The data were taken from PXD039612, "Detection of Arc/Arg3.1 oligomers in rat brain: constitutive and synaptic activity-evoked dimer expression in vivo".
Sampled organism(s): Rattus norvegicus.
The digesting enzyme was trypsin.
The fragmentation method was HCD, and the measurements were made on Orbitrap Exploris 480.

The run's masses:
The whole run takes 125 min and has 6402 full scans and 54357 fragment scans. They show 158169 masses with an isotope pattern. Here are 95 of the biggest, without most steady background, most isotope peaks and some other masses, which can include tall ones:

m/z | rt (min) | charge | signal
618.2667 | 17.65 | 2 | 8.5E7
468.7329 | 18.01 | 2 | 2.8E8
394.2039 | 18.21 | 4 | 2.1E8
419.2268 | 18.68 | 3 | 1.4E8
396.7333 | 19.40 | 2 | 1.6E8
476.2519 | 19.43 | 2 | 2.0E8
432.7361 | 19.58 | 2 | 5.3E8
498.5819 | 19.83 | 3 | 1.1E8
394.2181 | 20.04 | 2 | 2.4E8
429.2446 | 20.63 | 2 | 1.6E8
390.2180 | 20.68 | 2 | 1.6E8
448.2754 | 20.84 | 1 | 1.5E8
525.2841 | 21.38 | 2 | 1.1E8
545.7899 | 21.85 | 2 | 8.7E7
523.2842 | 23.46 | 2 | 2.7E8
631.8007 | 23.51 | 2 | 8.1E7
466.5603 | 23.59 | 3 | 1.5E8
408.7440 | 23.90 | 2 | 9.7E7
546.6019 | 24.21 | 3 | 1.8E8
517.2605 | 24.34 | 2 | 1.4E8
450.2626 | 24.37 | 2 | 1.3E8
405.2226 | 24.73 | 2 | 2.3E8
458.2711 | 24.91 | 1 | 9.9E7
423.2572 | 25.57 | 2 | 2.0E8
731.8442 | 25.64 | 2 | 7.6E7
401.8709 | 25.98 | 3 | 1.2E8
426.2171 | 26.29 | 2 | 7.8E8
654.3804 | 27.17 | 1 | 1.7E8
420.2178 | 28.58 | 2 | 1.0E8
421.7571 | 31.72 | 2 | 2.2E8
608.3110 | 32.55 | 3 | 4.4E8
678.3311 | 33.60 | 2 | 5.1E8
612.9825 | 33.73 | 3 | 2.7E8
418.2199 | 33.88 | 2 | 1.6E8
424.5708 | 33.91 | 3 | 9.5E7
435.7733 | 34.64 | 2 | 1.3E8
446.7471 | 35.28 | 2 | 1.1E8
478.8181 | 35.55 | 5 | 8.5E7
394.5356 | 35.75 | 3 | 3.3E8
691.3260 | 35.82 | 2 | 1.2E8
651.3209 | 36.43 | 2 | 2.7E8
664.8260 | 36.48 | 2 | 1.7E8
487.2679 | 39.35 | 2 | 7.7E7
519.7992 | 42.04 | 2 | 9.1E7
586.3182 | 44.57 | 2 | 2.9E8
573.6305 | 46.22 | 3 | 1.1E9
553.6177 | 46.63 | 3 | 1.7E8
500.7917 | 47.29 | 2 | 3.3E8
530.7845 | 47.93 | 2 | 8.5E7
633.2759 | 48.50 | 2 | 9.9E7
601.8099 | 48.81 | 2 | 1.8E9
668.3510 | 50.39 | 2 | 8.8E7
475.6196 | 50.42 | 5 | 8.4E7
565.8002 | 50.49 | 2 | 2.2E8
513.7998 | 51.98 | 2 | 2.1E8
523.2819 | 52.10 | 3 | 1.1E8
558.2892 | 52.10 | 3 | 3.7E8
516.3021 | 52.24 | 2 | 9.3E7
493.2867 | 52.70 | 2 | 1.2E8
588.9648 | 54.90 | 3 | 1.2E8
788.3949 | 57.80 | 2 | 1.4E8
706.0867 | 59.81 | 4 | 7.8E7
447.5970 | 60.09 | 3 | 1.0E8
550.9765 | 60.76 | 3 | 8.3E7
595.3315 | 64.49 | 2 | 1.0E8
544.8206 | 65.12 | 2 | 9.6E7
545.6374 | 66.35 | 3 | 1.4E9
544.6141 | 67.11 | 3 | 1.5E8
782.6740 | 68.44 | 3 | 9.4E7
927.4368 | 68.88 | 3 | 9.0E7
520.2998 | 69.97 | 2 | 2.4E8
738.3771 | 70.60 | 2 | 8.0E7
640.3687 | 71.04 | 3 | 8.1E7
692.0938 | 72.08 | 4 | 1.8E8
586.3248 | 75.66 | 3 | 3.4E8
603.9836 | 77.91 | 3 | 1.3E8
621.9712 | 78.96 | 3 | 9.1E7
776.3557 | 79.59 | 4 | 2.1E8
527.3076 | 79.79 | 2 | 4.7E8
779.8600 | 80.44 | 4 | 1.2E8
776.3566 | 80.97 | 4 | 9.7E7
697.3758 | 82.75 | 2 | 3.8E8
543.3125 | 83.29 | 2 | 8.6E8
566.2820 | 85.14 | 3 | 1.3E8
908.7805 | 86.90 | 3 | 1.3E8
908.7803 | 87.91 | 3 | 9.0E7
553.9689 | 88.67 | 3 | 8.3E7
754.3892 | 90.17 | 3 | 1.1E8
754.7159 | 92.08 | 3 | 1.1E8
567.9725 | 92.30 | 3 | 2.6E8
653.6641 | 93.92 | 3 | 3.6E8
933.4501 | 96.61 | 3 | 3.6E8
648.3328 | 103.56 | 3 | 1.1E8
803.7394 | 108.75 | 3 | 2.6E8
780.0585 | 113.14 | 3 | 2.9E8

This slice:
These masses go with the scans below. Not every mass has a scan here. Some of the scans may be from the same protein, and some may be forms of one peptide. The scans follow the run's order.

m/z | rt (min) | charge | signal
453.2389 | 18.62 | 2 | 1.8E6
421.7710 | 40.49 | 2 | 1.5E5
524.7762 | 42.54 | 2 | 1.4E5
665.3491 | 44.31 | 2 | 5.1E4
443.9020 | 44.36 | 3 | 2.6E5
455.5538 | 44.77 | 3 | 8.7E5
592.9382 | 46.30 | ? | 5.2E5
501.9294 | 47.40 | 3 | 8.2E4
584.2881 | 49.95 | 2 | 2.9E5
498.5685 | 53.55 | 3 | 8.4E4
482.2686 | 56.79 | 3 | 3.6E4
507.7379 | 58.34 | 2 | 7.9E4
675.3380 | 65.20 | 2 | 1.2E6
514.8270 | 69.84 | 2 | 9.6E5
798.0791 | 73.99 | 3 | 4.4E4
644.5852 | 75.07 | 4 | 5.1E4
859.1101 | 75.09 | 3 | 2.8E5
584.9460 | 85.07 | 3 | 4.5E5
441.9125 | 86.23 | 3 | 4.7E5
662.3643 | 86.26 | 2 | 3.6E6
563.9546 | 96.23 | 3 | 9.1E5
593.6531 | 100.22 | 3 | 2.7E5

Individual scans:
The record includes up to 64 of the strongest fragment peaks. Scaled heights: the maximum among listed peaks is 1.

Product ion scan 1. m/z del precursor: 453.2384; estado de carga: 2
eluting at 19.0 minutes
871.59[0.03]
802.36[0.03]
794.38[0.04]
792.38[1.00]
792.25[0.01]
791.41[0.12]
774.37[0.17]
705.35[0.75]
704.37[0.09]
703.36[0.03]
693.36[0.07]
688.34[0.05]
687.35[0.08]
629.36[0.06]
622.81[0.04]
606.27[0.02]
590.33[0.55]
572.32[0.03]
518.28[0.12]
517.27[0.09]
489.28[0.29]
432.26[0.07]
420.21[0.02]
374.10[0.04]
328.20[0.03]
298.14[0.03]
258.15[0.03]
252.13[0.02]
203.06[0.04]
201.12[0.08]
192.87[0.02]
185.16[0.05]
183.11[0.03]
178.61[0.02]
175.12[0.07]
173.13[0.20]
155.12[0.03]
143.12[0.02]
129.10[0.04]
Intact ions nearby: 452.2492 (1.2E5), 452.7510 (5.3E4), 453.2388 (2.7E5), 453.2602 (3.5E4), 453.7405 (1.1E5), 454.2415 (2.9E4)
Proposed peptide: LSDTGSLGR
Confidence: about even
Not ruled out: LSTDGSLGR (less likely)
These differ by one swap of neighbours.
Matched peaks for the leading candidate:
* 175.12 = y1
* 432.26 = y4
* 489.28 = y5
* 590.33 = y6
* 705.35 = y7
* 792.38 = y8
* 201.12 = b2
* 328.20 = y3-17
* 572.32 = y6-18
* 687.35 = y7-18
* 774.37 = y8-18
* 183.11 = b2-18
* 298.14 = b3-18
* 173.13 = a2
* 203.06 = internal-SD

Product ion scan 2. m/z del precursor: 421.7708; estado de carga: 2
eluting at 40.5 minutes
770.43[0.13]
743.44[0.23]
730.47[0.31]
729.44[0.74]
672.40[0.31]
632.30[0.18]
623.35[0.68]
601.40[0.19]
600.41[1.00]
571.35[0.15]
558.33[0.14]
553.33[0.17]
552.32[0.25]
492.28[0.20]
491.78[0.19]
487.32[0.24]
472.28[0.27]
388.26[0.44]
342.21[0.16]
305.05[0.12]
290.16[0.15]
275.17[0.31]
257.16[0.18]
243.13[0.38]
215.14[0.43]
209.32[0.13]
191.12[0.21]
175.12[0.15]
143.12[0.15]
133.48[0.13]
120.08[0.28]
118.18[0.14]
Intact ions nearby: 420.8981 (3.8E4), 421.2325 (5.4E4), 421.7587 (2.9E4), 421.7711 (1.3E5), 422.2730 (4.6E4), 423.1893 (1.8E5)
Proposed peptide: IEIVLQK
Confidence: almost certain
Matched peaks:
* 275.17 = y2
* 388.26 = y3
* 487.32 = y4
* 600.41 = y5
* 729.44 = y6
* 243.13 = b2
* 257.16 = y2-18
* 215.14 = a2

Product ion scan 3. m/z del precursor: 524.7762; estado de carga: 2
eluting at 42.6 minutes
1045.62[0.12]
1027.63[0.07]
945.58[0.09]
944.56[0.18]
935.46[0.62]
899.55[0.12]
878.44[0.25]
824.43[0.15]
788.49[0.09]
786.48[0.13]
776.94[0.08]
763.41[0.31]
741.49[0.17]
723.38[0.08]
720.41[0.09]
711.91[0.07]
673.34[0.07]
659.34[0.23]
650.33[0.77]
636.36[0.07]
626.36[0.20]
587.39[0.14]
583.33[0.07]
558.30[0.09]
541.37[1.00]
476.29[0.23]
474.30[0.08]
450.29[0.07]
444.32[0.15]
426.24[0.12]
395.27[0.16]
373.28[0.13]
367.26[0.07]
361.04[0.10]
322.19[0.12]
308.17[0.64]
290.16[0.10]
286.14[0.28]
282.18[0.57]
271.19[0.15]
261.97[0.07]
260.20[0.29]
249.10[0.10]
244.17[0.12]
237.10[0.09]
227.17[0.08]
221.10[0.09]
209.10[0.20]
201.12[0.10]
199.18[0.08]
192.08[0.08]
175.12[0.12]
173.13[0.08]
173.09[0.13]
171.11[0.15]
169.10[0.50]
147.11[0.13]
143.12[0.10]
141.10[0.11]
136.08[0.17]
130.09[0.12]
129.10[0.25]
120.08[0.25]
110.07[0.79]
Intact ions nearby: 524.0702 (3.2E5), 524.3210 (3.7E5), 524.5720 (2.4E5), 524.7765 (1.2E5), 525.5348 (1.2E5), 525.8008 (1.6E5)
Proposed peptide: LGDIC[Propionamide]TSLR
Confidence: highly likely
Matched peaks:
* 175.12 = y1
* 476.29 = y4
* 650.33 = y5
* 763.41 = y6
* 878.44 = y7
* 935.46 = y8
* 171.11 = b2
* 286.14 = b3
* 143.12 = a2

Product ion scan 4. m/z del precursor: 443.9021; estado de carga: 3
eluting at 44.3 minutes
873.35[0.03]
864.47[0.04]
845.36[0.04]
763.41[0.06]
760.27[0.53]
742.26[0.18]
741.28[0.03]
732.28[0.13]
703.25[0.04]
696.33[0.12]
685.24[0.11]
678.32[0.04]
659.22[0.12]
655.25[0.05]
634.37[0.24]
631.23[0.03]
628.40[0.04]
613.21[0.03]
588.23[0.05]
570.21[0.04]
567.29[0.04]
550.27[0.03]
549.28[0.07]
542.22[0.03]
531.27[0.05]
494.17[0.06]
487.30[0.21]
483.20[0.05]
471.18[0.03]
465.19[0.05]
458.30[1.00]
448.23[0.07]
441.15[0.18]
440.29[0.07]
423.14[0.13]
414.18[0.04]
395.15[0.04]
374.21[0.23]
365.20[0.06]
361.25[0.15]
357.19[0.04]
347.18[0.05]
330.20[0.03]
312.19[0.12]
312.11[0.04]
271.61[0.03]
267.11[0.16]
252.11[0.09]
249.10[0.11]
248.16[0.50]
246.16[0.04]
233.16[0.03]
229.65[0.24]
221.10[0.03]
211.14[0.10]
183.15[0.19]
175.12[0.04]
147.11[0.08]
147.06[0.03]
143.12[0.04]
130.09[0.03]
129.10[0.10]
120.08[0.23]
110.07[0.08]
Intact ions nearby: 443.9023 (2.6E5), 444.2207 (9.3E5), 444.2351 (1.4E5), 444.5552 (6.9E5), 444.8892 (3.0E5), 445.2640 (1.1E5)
Proposed peptide: HNLTTEFLQAR
Confidence: almost certain
Matched peaks:
* 175.12 = y1
* 246.16 = y2
* 374.21 = y3
* 487.30 = y4
* 634.37 = y5
* 763.41 = y6
* 864.47 = y7
* 252.11 = b2
* 365.20 = b3
* 567.29 = b5
* 696.33 = b6
* 357.19 = y3-17
* 347.18 = b3-18
* 448.23 = b4-18
* 549.28 = b5-18
* 678.32 = b6-18
* 110.07 = imm H
* 120.08 = imm F

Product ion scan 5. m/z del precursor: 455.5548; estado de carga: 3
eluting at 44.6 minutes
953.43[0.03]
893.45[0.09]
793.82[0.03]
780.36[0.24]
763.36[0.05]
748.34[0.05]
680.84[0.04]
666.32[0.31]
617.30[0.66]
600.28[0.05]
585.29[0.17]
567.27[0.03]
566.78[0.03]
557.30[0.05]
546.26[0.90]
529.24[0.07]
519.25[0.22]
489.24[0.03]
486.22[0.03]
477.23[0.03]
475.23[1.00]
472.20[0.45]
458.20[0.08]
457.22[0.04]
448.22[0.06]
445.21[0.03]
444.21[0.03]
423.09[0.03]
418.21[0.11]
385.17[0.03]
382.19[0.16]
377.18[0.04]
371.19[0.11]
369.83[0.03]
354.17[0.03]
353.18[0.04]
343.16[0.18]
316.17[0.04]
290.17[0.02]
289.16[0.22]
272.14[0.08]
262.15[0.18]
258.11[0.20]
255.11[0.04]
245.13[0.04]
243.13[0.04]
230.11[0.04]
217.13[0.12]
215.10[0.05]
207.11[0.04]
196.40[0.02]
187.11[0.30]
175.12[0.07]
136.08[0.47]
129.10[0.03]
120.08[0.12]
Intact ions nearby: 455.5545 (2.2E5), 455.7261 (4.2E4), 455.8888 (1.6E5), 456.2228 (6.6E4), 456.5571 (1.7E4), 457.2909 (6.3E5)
Proposed peptide: DVQELYAAGENR
Confidence: almost certain
Matched peaks:
* 175.12 = y1
* 289.16 = y2
* 418.21 = y3
* 475.23 = y4
* 546.26 = y5
* 617.30 = y6
* 780.36 = y7
* 893.45 = y8
* 215.10 = b2
* 343.16 = b3
* 472.20 = b4
* 585.29 = b5
* 748.34 = b6
* 272.14 = y2-17
* 458.20 = y4-17
* 529.24 = y5-17
* 600.28 = y6-17
* 566.78 = y10-18(2+)
* 187.11 = a2
* 444.21 = a4
* 557.30 = a5
* 230.11 = internal-QE-28
* 243.13 = internal-EL
* 258.11 = internal-QE
* 353.18 = internal-QEL-18
* 371.19 = internal-QEL
* 136.08 = imm Y

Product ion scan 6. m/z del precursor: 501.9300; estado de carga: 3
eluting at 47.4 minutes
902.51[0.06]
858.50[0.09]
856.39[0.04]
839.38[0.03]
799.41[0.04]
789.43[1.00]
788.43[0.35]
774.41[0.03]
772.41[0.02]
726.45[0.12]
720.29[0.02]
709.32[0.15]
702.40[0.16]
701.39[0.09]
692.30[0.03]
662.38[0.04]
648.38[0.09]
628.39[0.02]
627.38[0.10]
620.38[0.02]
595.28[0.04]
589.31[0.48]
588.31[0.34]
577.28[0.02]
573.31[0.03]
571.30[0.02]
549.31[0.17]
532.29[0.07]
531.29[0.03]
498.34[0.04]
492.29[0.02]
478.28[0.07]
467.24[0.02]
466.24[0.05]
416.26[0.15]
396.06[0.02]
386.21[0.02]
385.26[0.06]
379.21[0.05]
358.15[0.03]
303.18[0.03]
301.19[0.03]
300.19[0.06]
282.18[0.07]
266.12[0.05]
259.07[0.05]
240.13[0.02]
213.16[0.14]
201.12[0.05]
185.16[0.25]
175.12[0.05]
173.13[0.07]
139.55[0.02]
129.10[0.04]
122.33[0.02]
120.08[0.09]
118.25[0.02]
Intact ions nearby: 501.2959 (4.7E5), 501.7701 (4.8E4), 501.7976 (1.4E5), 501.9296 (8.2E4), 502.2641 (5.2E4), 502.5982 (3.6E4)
Proposed peptide: [Carbamidomethyl]-AHLVAVFNEYQR
Confidence: about even
Not ruled out: AH[Carbamidomethyl]LVAVFNEYQR (less likely)
The peaks do not settle the modification site.
Matched peaks for the leading candidate:
* 175.12 = y1
* 303.18 = y2
* 466.24 = y3
* 595.28 = y4
* 709.32 = y5
* 856.39 = y6
* 266.12 = b2
* 379.21 = b3
* 478.28 = b4
* 549.31 = b5
* 648.38 = b6
* 577.28 = y4-18
* 692.30 = y5-17
* 839.38 = y6-17
* 120.08 = imm F

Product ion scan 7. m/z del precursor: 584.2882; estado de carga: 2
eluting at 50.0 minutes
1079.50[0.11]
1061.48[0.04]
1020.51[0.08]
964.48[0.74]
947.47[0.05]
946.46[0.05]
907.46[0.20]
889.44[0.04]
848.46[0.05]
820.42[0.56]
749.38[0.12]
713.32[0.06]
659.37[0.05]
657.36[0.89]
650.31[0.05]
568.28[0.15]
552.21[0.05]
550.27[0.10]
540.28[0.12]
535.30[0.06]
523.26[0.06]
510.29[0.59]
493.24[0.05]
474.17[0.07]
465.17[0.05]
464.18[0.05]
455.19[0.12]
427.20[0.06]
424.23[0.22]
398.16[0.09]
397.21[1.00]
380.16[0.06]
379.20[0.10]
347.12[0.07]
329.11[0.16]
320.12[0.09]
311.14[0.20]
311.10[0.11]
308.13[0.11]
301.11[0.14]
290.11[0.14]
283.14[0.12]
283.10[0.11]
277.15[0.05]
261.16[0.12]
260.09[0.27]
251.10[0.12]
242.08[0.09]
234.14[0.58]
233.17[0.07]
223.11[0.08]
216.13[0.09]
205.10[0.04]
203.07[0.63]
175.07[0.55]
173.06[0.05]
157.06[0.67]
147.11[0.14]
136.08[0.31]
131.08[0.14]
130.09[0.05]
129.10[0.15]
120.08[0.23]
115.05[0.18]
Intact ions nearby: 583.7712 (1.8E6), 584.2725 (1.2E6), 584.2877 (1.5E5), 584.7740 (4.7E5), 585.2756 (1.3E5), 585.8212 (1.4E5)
Proposed peptide: FGDVVDC[Propionamide]TLK
Confidence: about even
Matched peaks:
* 147.11 = y1
* 535.30 = y4
* 650.31 = y5
* 749.38 = y6
* 848.46 = y7
* 1020.51 = y9
* 205.10 = b2
* 320.12 = b3
* 129.10 = y1-18
* 130.09 = y1-17
* 946.46 = y8-17
* 120.08 = imm F
* 947.47 = y8-17 13C

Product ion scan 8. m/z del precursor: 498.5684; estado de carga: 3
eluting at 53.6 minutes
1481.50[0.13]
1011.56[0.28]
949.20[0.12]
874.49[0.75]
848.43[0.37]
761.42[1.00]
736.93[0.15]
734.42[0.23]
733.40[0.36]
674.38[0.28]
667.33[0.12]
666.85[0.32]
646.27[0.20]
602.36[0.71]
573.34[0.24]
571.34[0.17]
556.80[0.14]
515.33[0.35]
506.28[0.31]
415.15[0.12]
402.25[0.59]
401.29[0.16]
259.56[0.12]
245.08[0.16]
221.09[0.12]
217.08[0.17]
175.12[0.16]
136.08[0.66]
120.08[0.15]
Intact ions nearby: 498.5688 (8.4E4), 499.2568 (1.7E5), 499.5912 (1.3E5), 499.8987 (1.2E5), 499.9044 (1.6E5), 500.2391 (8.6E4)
Proposed peptide: DESTNVDMSLVQR
Confidence: almost certain
Matched peaks:
* 175.12 = y1
* 402.25 = y3
* 515.33 = y4
* 602.36 = y5
* 733.40 = y6
* 848.43 = y7
* 245.08 = b2
* 646.27 = b6
* 415.15 = b4-18
* 217.08 = a2

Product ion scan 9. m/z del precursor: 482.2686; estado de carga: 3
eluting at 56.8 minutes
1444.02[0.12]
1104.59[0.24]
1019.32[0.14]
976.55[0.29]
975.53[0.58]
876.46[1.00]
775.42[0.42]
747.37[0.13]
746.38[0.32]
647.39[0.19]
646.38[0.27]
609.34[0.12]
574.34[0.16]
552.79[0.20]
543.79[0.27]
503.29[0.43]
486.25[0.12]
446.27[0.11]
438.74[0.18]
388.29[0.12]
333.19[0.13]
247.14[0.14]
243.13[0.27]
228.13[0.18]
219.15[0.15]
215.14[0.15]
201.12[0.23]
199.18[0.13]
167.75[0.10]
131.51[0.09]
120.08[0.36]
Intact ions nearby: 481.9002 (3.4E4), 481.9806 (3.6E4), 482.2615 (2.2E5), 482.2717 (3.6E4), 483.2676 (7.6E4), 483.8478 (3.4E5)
Proposed peptide: GGLIEVTEEELKK
Confidence: almost certain
Matched peaks:
* 388.29 = y3
* 646.38 = y5
* 775.42 = y6
* 876.46 = y7
* 438.74 = y7(2+)
* 975.53 = y8
* 1104.59 = y9
* 552.79 = y9(2+)
* 609.34 = y10(2+)
* 228.13 = b3
* 543.79 = y9-18(2+)
* 201.12 = internal-VT
* 215.14 = internal-IE-28
* 243.13 = internal-IE

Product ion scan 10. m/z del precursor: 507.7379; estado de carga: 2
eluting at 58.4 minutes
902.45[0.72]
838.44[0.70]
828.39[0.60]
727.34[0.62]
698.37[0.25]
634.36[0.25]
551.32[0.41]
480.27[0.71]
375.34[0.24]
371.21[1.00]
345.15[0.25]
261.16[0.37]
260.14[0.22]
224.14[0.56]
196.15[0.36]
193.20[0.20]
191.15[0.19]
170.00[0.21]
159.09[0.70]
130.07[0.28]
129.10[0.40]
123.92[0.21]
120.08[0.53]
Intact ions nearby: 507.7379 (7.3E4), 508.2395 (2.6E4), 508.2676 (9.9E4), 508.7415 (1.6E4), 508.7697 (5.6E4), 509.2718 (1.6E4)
Proposed peptide: WTGDFFNK
Confidence: almost certain
Matched peaks:
* 261.16 = y2
* 727.34 = y6
* 828.39 = y7
* 345.15 = b3
* 129.10 = y1-18
* 260.14 = a2
* 120.08 = imm F
* 159.09 = imm W

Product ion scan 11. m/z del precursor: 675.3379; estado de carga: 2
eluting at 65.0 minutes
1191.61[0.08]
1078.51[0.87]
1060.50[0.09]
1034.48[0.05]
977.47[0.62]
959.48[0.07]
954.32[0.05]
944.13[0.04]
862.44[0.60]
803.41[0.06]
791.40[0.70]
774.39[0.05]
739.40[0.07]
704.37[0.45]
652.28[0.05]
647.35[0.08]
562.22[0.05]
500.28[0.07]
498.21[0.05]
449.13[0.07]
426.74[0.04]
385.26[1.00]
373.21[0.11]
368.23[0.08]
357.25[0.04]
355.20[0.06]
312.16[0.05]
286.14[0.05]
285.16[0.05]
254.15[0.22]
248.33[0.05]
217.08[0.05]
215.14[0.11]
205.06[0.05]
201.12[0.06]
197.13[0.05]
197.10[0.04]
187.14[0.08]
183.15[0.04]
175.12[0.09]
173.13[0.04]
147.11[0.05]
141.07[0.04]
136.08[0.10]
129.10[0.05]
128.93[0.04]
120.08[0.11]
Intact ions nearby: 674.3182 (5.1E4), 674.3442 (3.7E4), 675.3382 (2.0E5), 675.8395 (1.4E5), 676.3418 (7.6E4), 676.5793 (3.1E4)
Proposed peptide: GTITDASGFDPLR
Confidence: almost certain
Matched peaks:
* 175.12 = y1
* 385.26 = y3
* 500.28 = y4
* 647.35 = y5
* 704.37 = y6
* 791.40 = y7
* 862.44 = y8
* 977.47 = y9
* 1078.51 = y10
* 373.21 = b4
* 368.23 = y3-17
* 1060.50 = y10-18
* 141.07 = b2-18
* 254.15 = b3-18
* 355.20 = b4-18
* 187.14 = internal-TI-28
* 197.13 = internal-TI-18
* 215.14 = internal-TI
* 217.08 = internal-TD
* 120.08 = imm F

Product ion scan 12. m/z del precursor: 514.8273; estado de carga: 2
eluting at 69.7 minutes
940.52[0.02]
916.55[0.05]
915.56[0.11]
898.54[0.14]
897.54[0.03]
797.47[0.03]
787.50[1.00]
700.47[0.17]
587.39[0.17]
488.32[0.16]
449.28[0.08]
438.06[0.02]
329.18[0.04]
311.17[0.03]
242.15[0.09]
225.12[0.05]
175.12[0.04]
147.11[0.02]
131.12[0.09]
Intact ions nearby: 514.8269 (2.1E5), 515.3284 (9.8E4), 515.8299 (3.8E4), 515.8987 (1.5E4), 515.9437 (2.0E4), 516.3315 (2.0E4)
Proposed peptide: IQSLVSILR
Confidence: almost certain
Matched peaks:
* 175.12 = y1
* 488.32 = y4
* 587.39 = y5
* 700.47 = y6
* 787.50 = y7
* 915.56 = y8
* 242.15 = b2
* 329.18 = b3
* 897.54 = y8-18
* 898.54 = y8-17
* 449.28 = y8-18(2+)
* 225.12 = b2-17
* 311.17 = b3-18

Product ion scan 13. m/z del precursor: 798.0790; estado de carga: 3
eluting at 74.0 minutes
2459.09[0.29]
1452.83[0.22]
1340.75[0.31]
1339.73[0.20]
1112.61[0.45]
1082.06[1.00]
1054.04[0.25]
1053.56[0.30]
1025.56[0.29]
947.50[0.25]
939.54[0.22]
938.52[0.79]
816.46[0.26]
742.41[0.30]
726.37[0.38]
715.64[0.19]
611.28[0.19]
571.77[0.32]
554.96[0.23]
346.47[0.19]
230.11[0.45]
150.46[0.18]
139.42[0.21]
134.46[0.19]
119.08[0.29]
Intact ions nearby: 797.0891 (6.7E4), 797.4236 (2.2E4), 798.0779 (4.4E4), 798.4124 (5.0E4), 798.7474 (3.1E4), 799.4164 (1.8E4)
Proposed peptide: TQGPGAFGSHLNLSSPVEIEPVR
Confidence: highly likely
Matched peaks:
* 742.41 = y6
* 938.52 = y8
* 1025.56 = y9
* 1112.61 = y10
* 1339.73 = y12
* 1452.83 = y13
* 1053.56 = y20(2+)
* 1082.06 = y21(2+)
* 230.11 = b2

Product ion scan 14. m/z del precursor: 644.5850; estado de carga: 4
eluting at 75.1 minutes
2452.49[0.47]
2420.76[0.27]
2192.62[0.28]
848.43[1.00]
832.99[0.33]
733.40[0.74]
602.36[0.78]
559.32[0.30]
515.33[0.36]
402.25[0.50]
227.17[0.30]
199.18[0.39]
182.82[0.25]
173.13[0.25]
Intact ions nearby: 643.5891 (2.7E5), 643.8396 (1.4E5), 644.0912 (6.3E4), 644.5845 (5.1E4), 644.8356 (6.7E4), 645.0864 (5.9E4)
Compared with scan 8, this peptide measures about 1081.63 Da heavier. Recurring here: scan 8's y3, y4, y5, y6 and y7.
Proposed peptide: LLISLSQGNRDESTNVDMSLVQR
Confidence: highly likely
Matched peaks:
* 402.25 = y3
* 515.33 = y4
* 602.36 = y5
* 733.40 = y6
* 848.43 = y7
* 227.17 = b2
* 199.18 = a2

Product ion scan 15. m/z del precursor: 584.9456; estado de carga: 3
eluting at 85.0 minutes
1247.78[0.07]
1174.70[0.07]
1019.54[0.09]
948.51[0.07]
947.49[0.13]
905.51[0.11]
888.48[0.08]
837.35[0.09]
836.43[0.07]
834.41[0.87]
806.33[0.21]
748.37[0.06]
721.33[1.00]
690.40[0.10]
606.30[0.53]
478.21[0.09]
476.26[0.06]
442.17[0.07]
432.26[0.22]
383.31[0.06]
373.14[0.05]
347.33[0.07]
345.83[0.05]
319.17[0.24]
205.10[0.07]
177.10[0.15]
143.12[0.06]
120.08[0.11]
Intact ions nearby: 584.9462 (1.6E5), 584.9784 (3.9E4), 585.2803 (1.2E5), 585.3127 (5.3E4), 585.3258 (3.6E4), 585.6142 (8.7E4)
Proposed peptide: GFGTDEQAIIDC[Propionamide]LGSR
Confidence: about even
Matched peaks:
* 319.17 = y3
* 432.26 = y4
* 606.30 = y5
* 721.33 = y6
* 834.41 = y7
* 947.49 = y8
* 205.10 = b2
* 806.33 = b8
* 177.10 = a2
* 120.08 = imm F

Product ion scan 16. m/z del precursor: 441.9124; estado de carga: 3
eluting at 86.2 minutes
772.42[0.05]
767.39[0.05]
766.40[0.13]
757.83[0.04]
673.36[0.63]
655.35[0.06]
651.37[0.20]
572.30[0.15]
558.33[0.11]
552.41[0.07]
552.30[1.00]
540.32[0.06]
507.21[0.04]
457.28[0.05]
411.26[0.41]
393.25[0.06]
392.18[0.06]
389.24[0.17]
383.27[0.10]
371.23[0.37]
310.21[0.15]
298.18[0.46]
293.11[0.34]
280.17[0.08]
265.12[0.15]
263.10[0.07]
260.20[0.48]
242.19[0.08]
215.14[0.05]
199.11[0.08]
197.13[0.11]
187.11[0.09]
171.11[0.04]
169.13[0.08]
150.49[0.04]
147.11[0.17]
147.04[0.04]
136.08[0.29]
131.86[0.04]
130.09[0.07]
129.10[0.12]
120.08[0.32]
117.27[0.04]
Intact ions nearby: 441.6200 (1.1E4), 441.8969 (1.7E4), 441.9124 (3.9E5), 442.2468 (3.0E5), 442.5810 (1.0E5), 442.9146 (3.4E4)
Proposed peptide: TPVLFDVYEIK
Confidence: almost certain
Matched peaks:
* 147.11 = y1
* 260.20 = y2
* 389.24 = y3
* 552.30 = y4
* 651.37 = y5
* 766.40 = y6
* 199.11 = b2
* 298.18 = b3
* 411.26 = b4
* 558.33 = b5
* 673.36 = b6
* 772.42 = b7
* 129.10 = y1-18
* 130.09 = y1-17
* 242.19 = y2-18
* 371.23 = y3-18
* 280.17 = b3-18
* 393.25 = b4-18
* 540.32 = b5-18
* 655.35 = b6-18
* 171.11 = a2
* 383.27 = a4
* 169.13 = internal-PV-28
* 197.13 = internal-PV
* 263.10 = internal-FD
* 265.12 = internal-YE-28
* 293.11 = internal-YE
* 310.21 = internal-PVL
* 392.18 = internal-VYE
* 457.28 = internal-PVLF
* 507.21 = internal-DVYE
* 572.30 = internal-PVLFD
* 120.08 = imm F
* 136.08 = imm Y

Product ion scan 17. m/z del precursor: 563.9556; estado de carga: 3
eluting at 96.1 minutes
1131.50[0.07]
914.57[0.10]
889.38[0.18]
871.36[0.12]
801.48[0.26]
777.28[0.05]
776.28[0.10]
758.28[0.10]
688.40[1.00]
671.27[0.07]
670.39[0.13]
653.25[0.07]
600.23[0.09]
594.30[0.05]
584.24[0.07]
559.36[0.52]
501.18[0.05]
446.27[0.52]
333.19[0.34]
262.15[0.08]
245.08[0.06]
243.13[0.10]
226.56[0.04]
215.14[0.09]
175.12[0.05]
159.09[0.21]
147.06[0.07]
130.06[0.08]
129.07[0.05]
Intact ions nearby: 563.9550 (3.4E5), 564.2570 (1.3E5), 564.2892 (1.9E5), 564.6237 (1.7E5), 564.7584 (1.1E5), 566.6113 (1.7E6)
Proposed peptide: unknown

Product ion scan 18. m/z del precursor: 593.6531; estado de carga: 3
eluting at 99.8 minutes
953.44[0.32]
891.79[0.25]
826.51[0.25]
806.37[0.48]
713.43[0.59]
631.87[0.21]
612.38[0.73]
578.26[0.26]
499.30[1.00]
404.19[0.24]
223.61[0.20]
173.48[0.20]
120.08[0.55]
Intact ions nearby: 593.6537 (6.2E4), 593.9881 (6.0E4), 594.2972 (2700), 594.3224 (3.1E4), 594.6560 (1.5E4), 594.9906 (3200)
Proposed peptide: FPDIHDLDLTLLNPR
Confidence: highly likely
Matched peaks:
* 499.30 = y4
* 612.38 = y5
* 713.43 = y6
* 826.51 = y7
* 953.44 = b8
* 578.26 = internal-PDIHD
* 120.08 = imm F

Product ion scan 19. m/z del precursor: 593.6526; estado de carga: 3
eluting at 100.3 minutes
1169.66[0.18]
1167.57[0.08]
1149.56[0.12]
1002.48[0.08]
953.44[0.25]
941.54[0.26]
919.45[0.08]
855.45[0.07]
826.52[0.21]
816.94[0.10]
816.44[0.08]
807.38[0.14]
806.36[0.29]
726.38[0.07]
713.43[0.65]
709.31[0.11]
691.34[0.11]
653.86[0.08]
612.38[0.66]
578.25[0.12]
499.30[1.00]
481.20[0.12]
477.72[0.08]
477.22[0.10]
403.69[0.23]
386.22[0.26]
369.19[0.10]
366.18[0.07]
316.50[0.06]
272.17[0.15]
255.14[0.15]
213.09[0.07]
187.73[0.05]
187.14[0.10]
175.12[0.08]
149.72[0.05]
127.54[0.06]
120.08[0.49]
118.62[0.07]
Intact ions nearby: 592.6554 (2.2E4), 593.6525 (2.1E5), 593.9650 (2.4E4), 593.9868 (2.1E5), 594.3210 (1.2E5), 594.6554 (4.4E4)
Same precursor as scan 18. The peaks in common include scan 18's b8, y4, y5, y6 and y7.
Proposed peptide: FPDIHDLDLTLLNPR
Confidence: almost certain
Matched peaks:
* 175.12 = y1
* 272.17 = y2
* 386.22 = y3
* 499.30 = y4
* 612.38 = y5
* 713.43 = y6
* 826.52 = y7
* 941.54 = y8
* 1169.66 = y10
* 653.86 = y11(2+)
* 816.44 = y14(2+)
* 953.44 = b8
* 477.22 = b8(2+)
* 1167.57 = b10
* 255.14 = y2-17
* 369.19 = y3-17
* 1149.56 = b10-18
* 213.09 = internal-PD
* 366.18 = internal-DIH
* 481.20 = internal-DIHD
* 578.25 = internal-PDIHD
* 120.08 = imm F
* 816.94 = y14(2+) 13C

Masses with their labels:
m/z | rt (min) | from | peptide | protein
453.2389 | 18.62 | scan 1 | LSDTGSLGR (uncertain) | -
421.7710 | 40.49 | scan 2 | IEIVLQK | Cyb5r4
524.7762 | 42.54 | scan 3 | LGDIC[Propionamide]TSLR | Syt2
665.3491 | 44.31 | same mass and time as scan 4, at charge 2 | HNLTTEFLQAR | Clcn6
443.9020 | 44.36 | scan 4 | HNLTTEFLQAR | Clcn6
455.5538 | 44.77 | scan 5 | DVQELYAAGENR | Anxa11
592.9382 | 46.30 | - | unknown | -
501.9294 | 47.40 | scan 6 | [Carbamidomethyl]-AHLVAVFNEYQR (uncertain) | Anxa11, if the peptide is right
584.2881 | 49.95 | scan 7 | FGDVVDC[Propionamide]TLK (only a guess) | Hnrnpd, if the peptide is right
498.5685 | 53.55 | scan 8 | DESTNVDMSLVQR | Anxa11
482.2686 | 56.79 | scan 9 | GGLIEVTEEELKK | Cyb5r4
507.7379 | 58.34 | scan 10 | WTGDFFNK | Clcn6
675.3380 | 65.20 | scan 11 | GTITDASGFDPLR | Anxa11
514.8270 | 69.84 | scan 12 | IQSLVSILR | Clcn6
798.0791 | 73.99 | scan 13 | TQGPGAFGSHLNLSSPVEIEPVR | Rin1
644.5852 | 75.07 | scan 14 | LLISLSQGNRDESTNVDMSLVQR | Anxa11
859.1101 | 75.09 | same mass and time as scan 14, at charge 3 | LLISLSQGNRDESTNVDMSLVQR | Anxa11
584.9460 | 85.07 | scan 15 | GFGTDEQAIIDC[Propionamide]LGSR (only a guess) | Anxa11, if the peptide is right
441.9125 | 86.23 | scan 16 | TPVLFDVYEIK | Anxa11
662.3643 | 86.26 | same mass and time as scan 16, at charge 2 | TPVLFDVYEIK | Anxa11
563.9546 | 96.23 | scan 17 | unknown | -
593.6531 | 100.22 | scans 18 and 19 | FPDIHDLDLTLLNPR | Clcn6

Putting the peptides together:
- Scans 2 and 9: 2 peptides of Cytochrome b5 reductase 4 (Cyb5r4, Q68EJ0). These scans cover residues 52-64 and 239-245 of its 520 residues.
- Scans 4, 10, 12, 18 and 19: 4 peptides of Chloride channel protein (Clcn6, A6IU39). These scans cover residues 567-574, 619-627, 785-799 and 852-862 of its 870 residues.
- Scans 5, 8, 11, 14 and 16: 5 peptides of Annexin (Anxa11, F7FLB7). These scans cover residues 293-305, 373-383 and 438-472 of its 606 residues. Scans 6 and 15 may belong here too.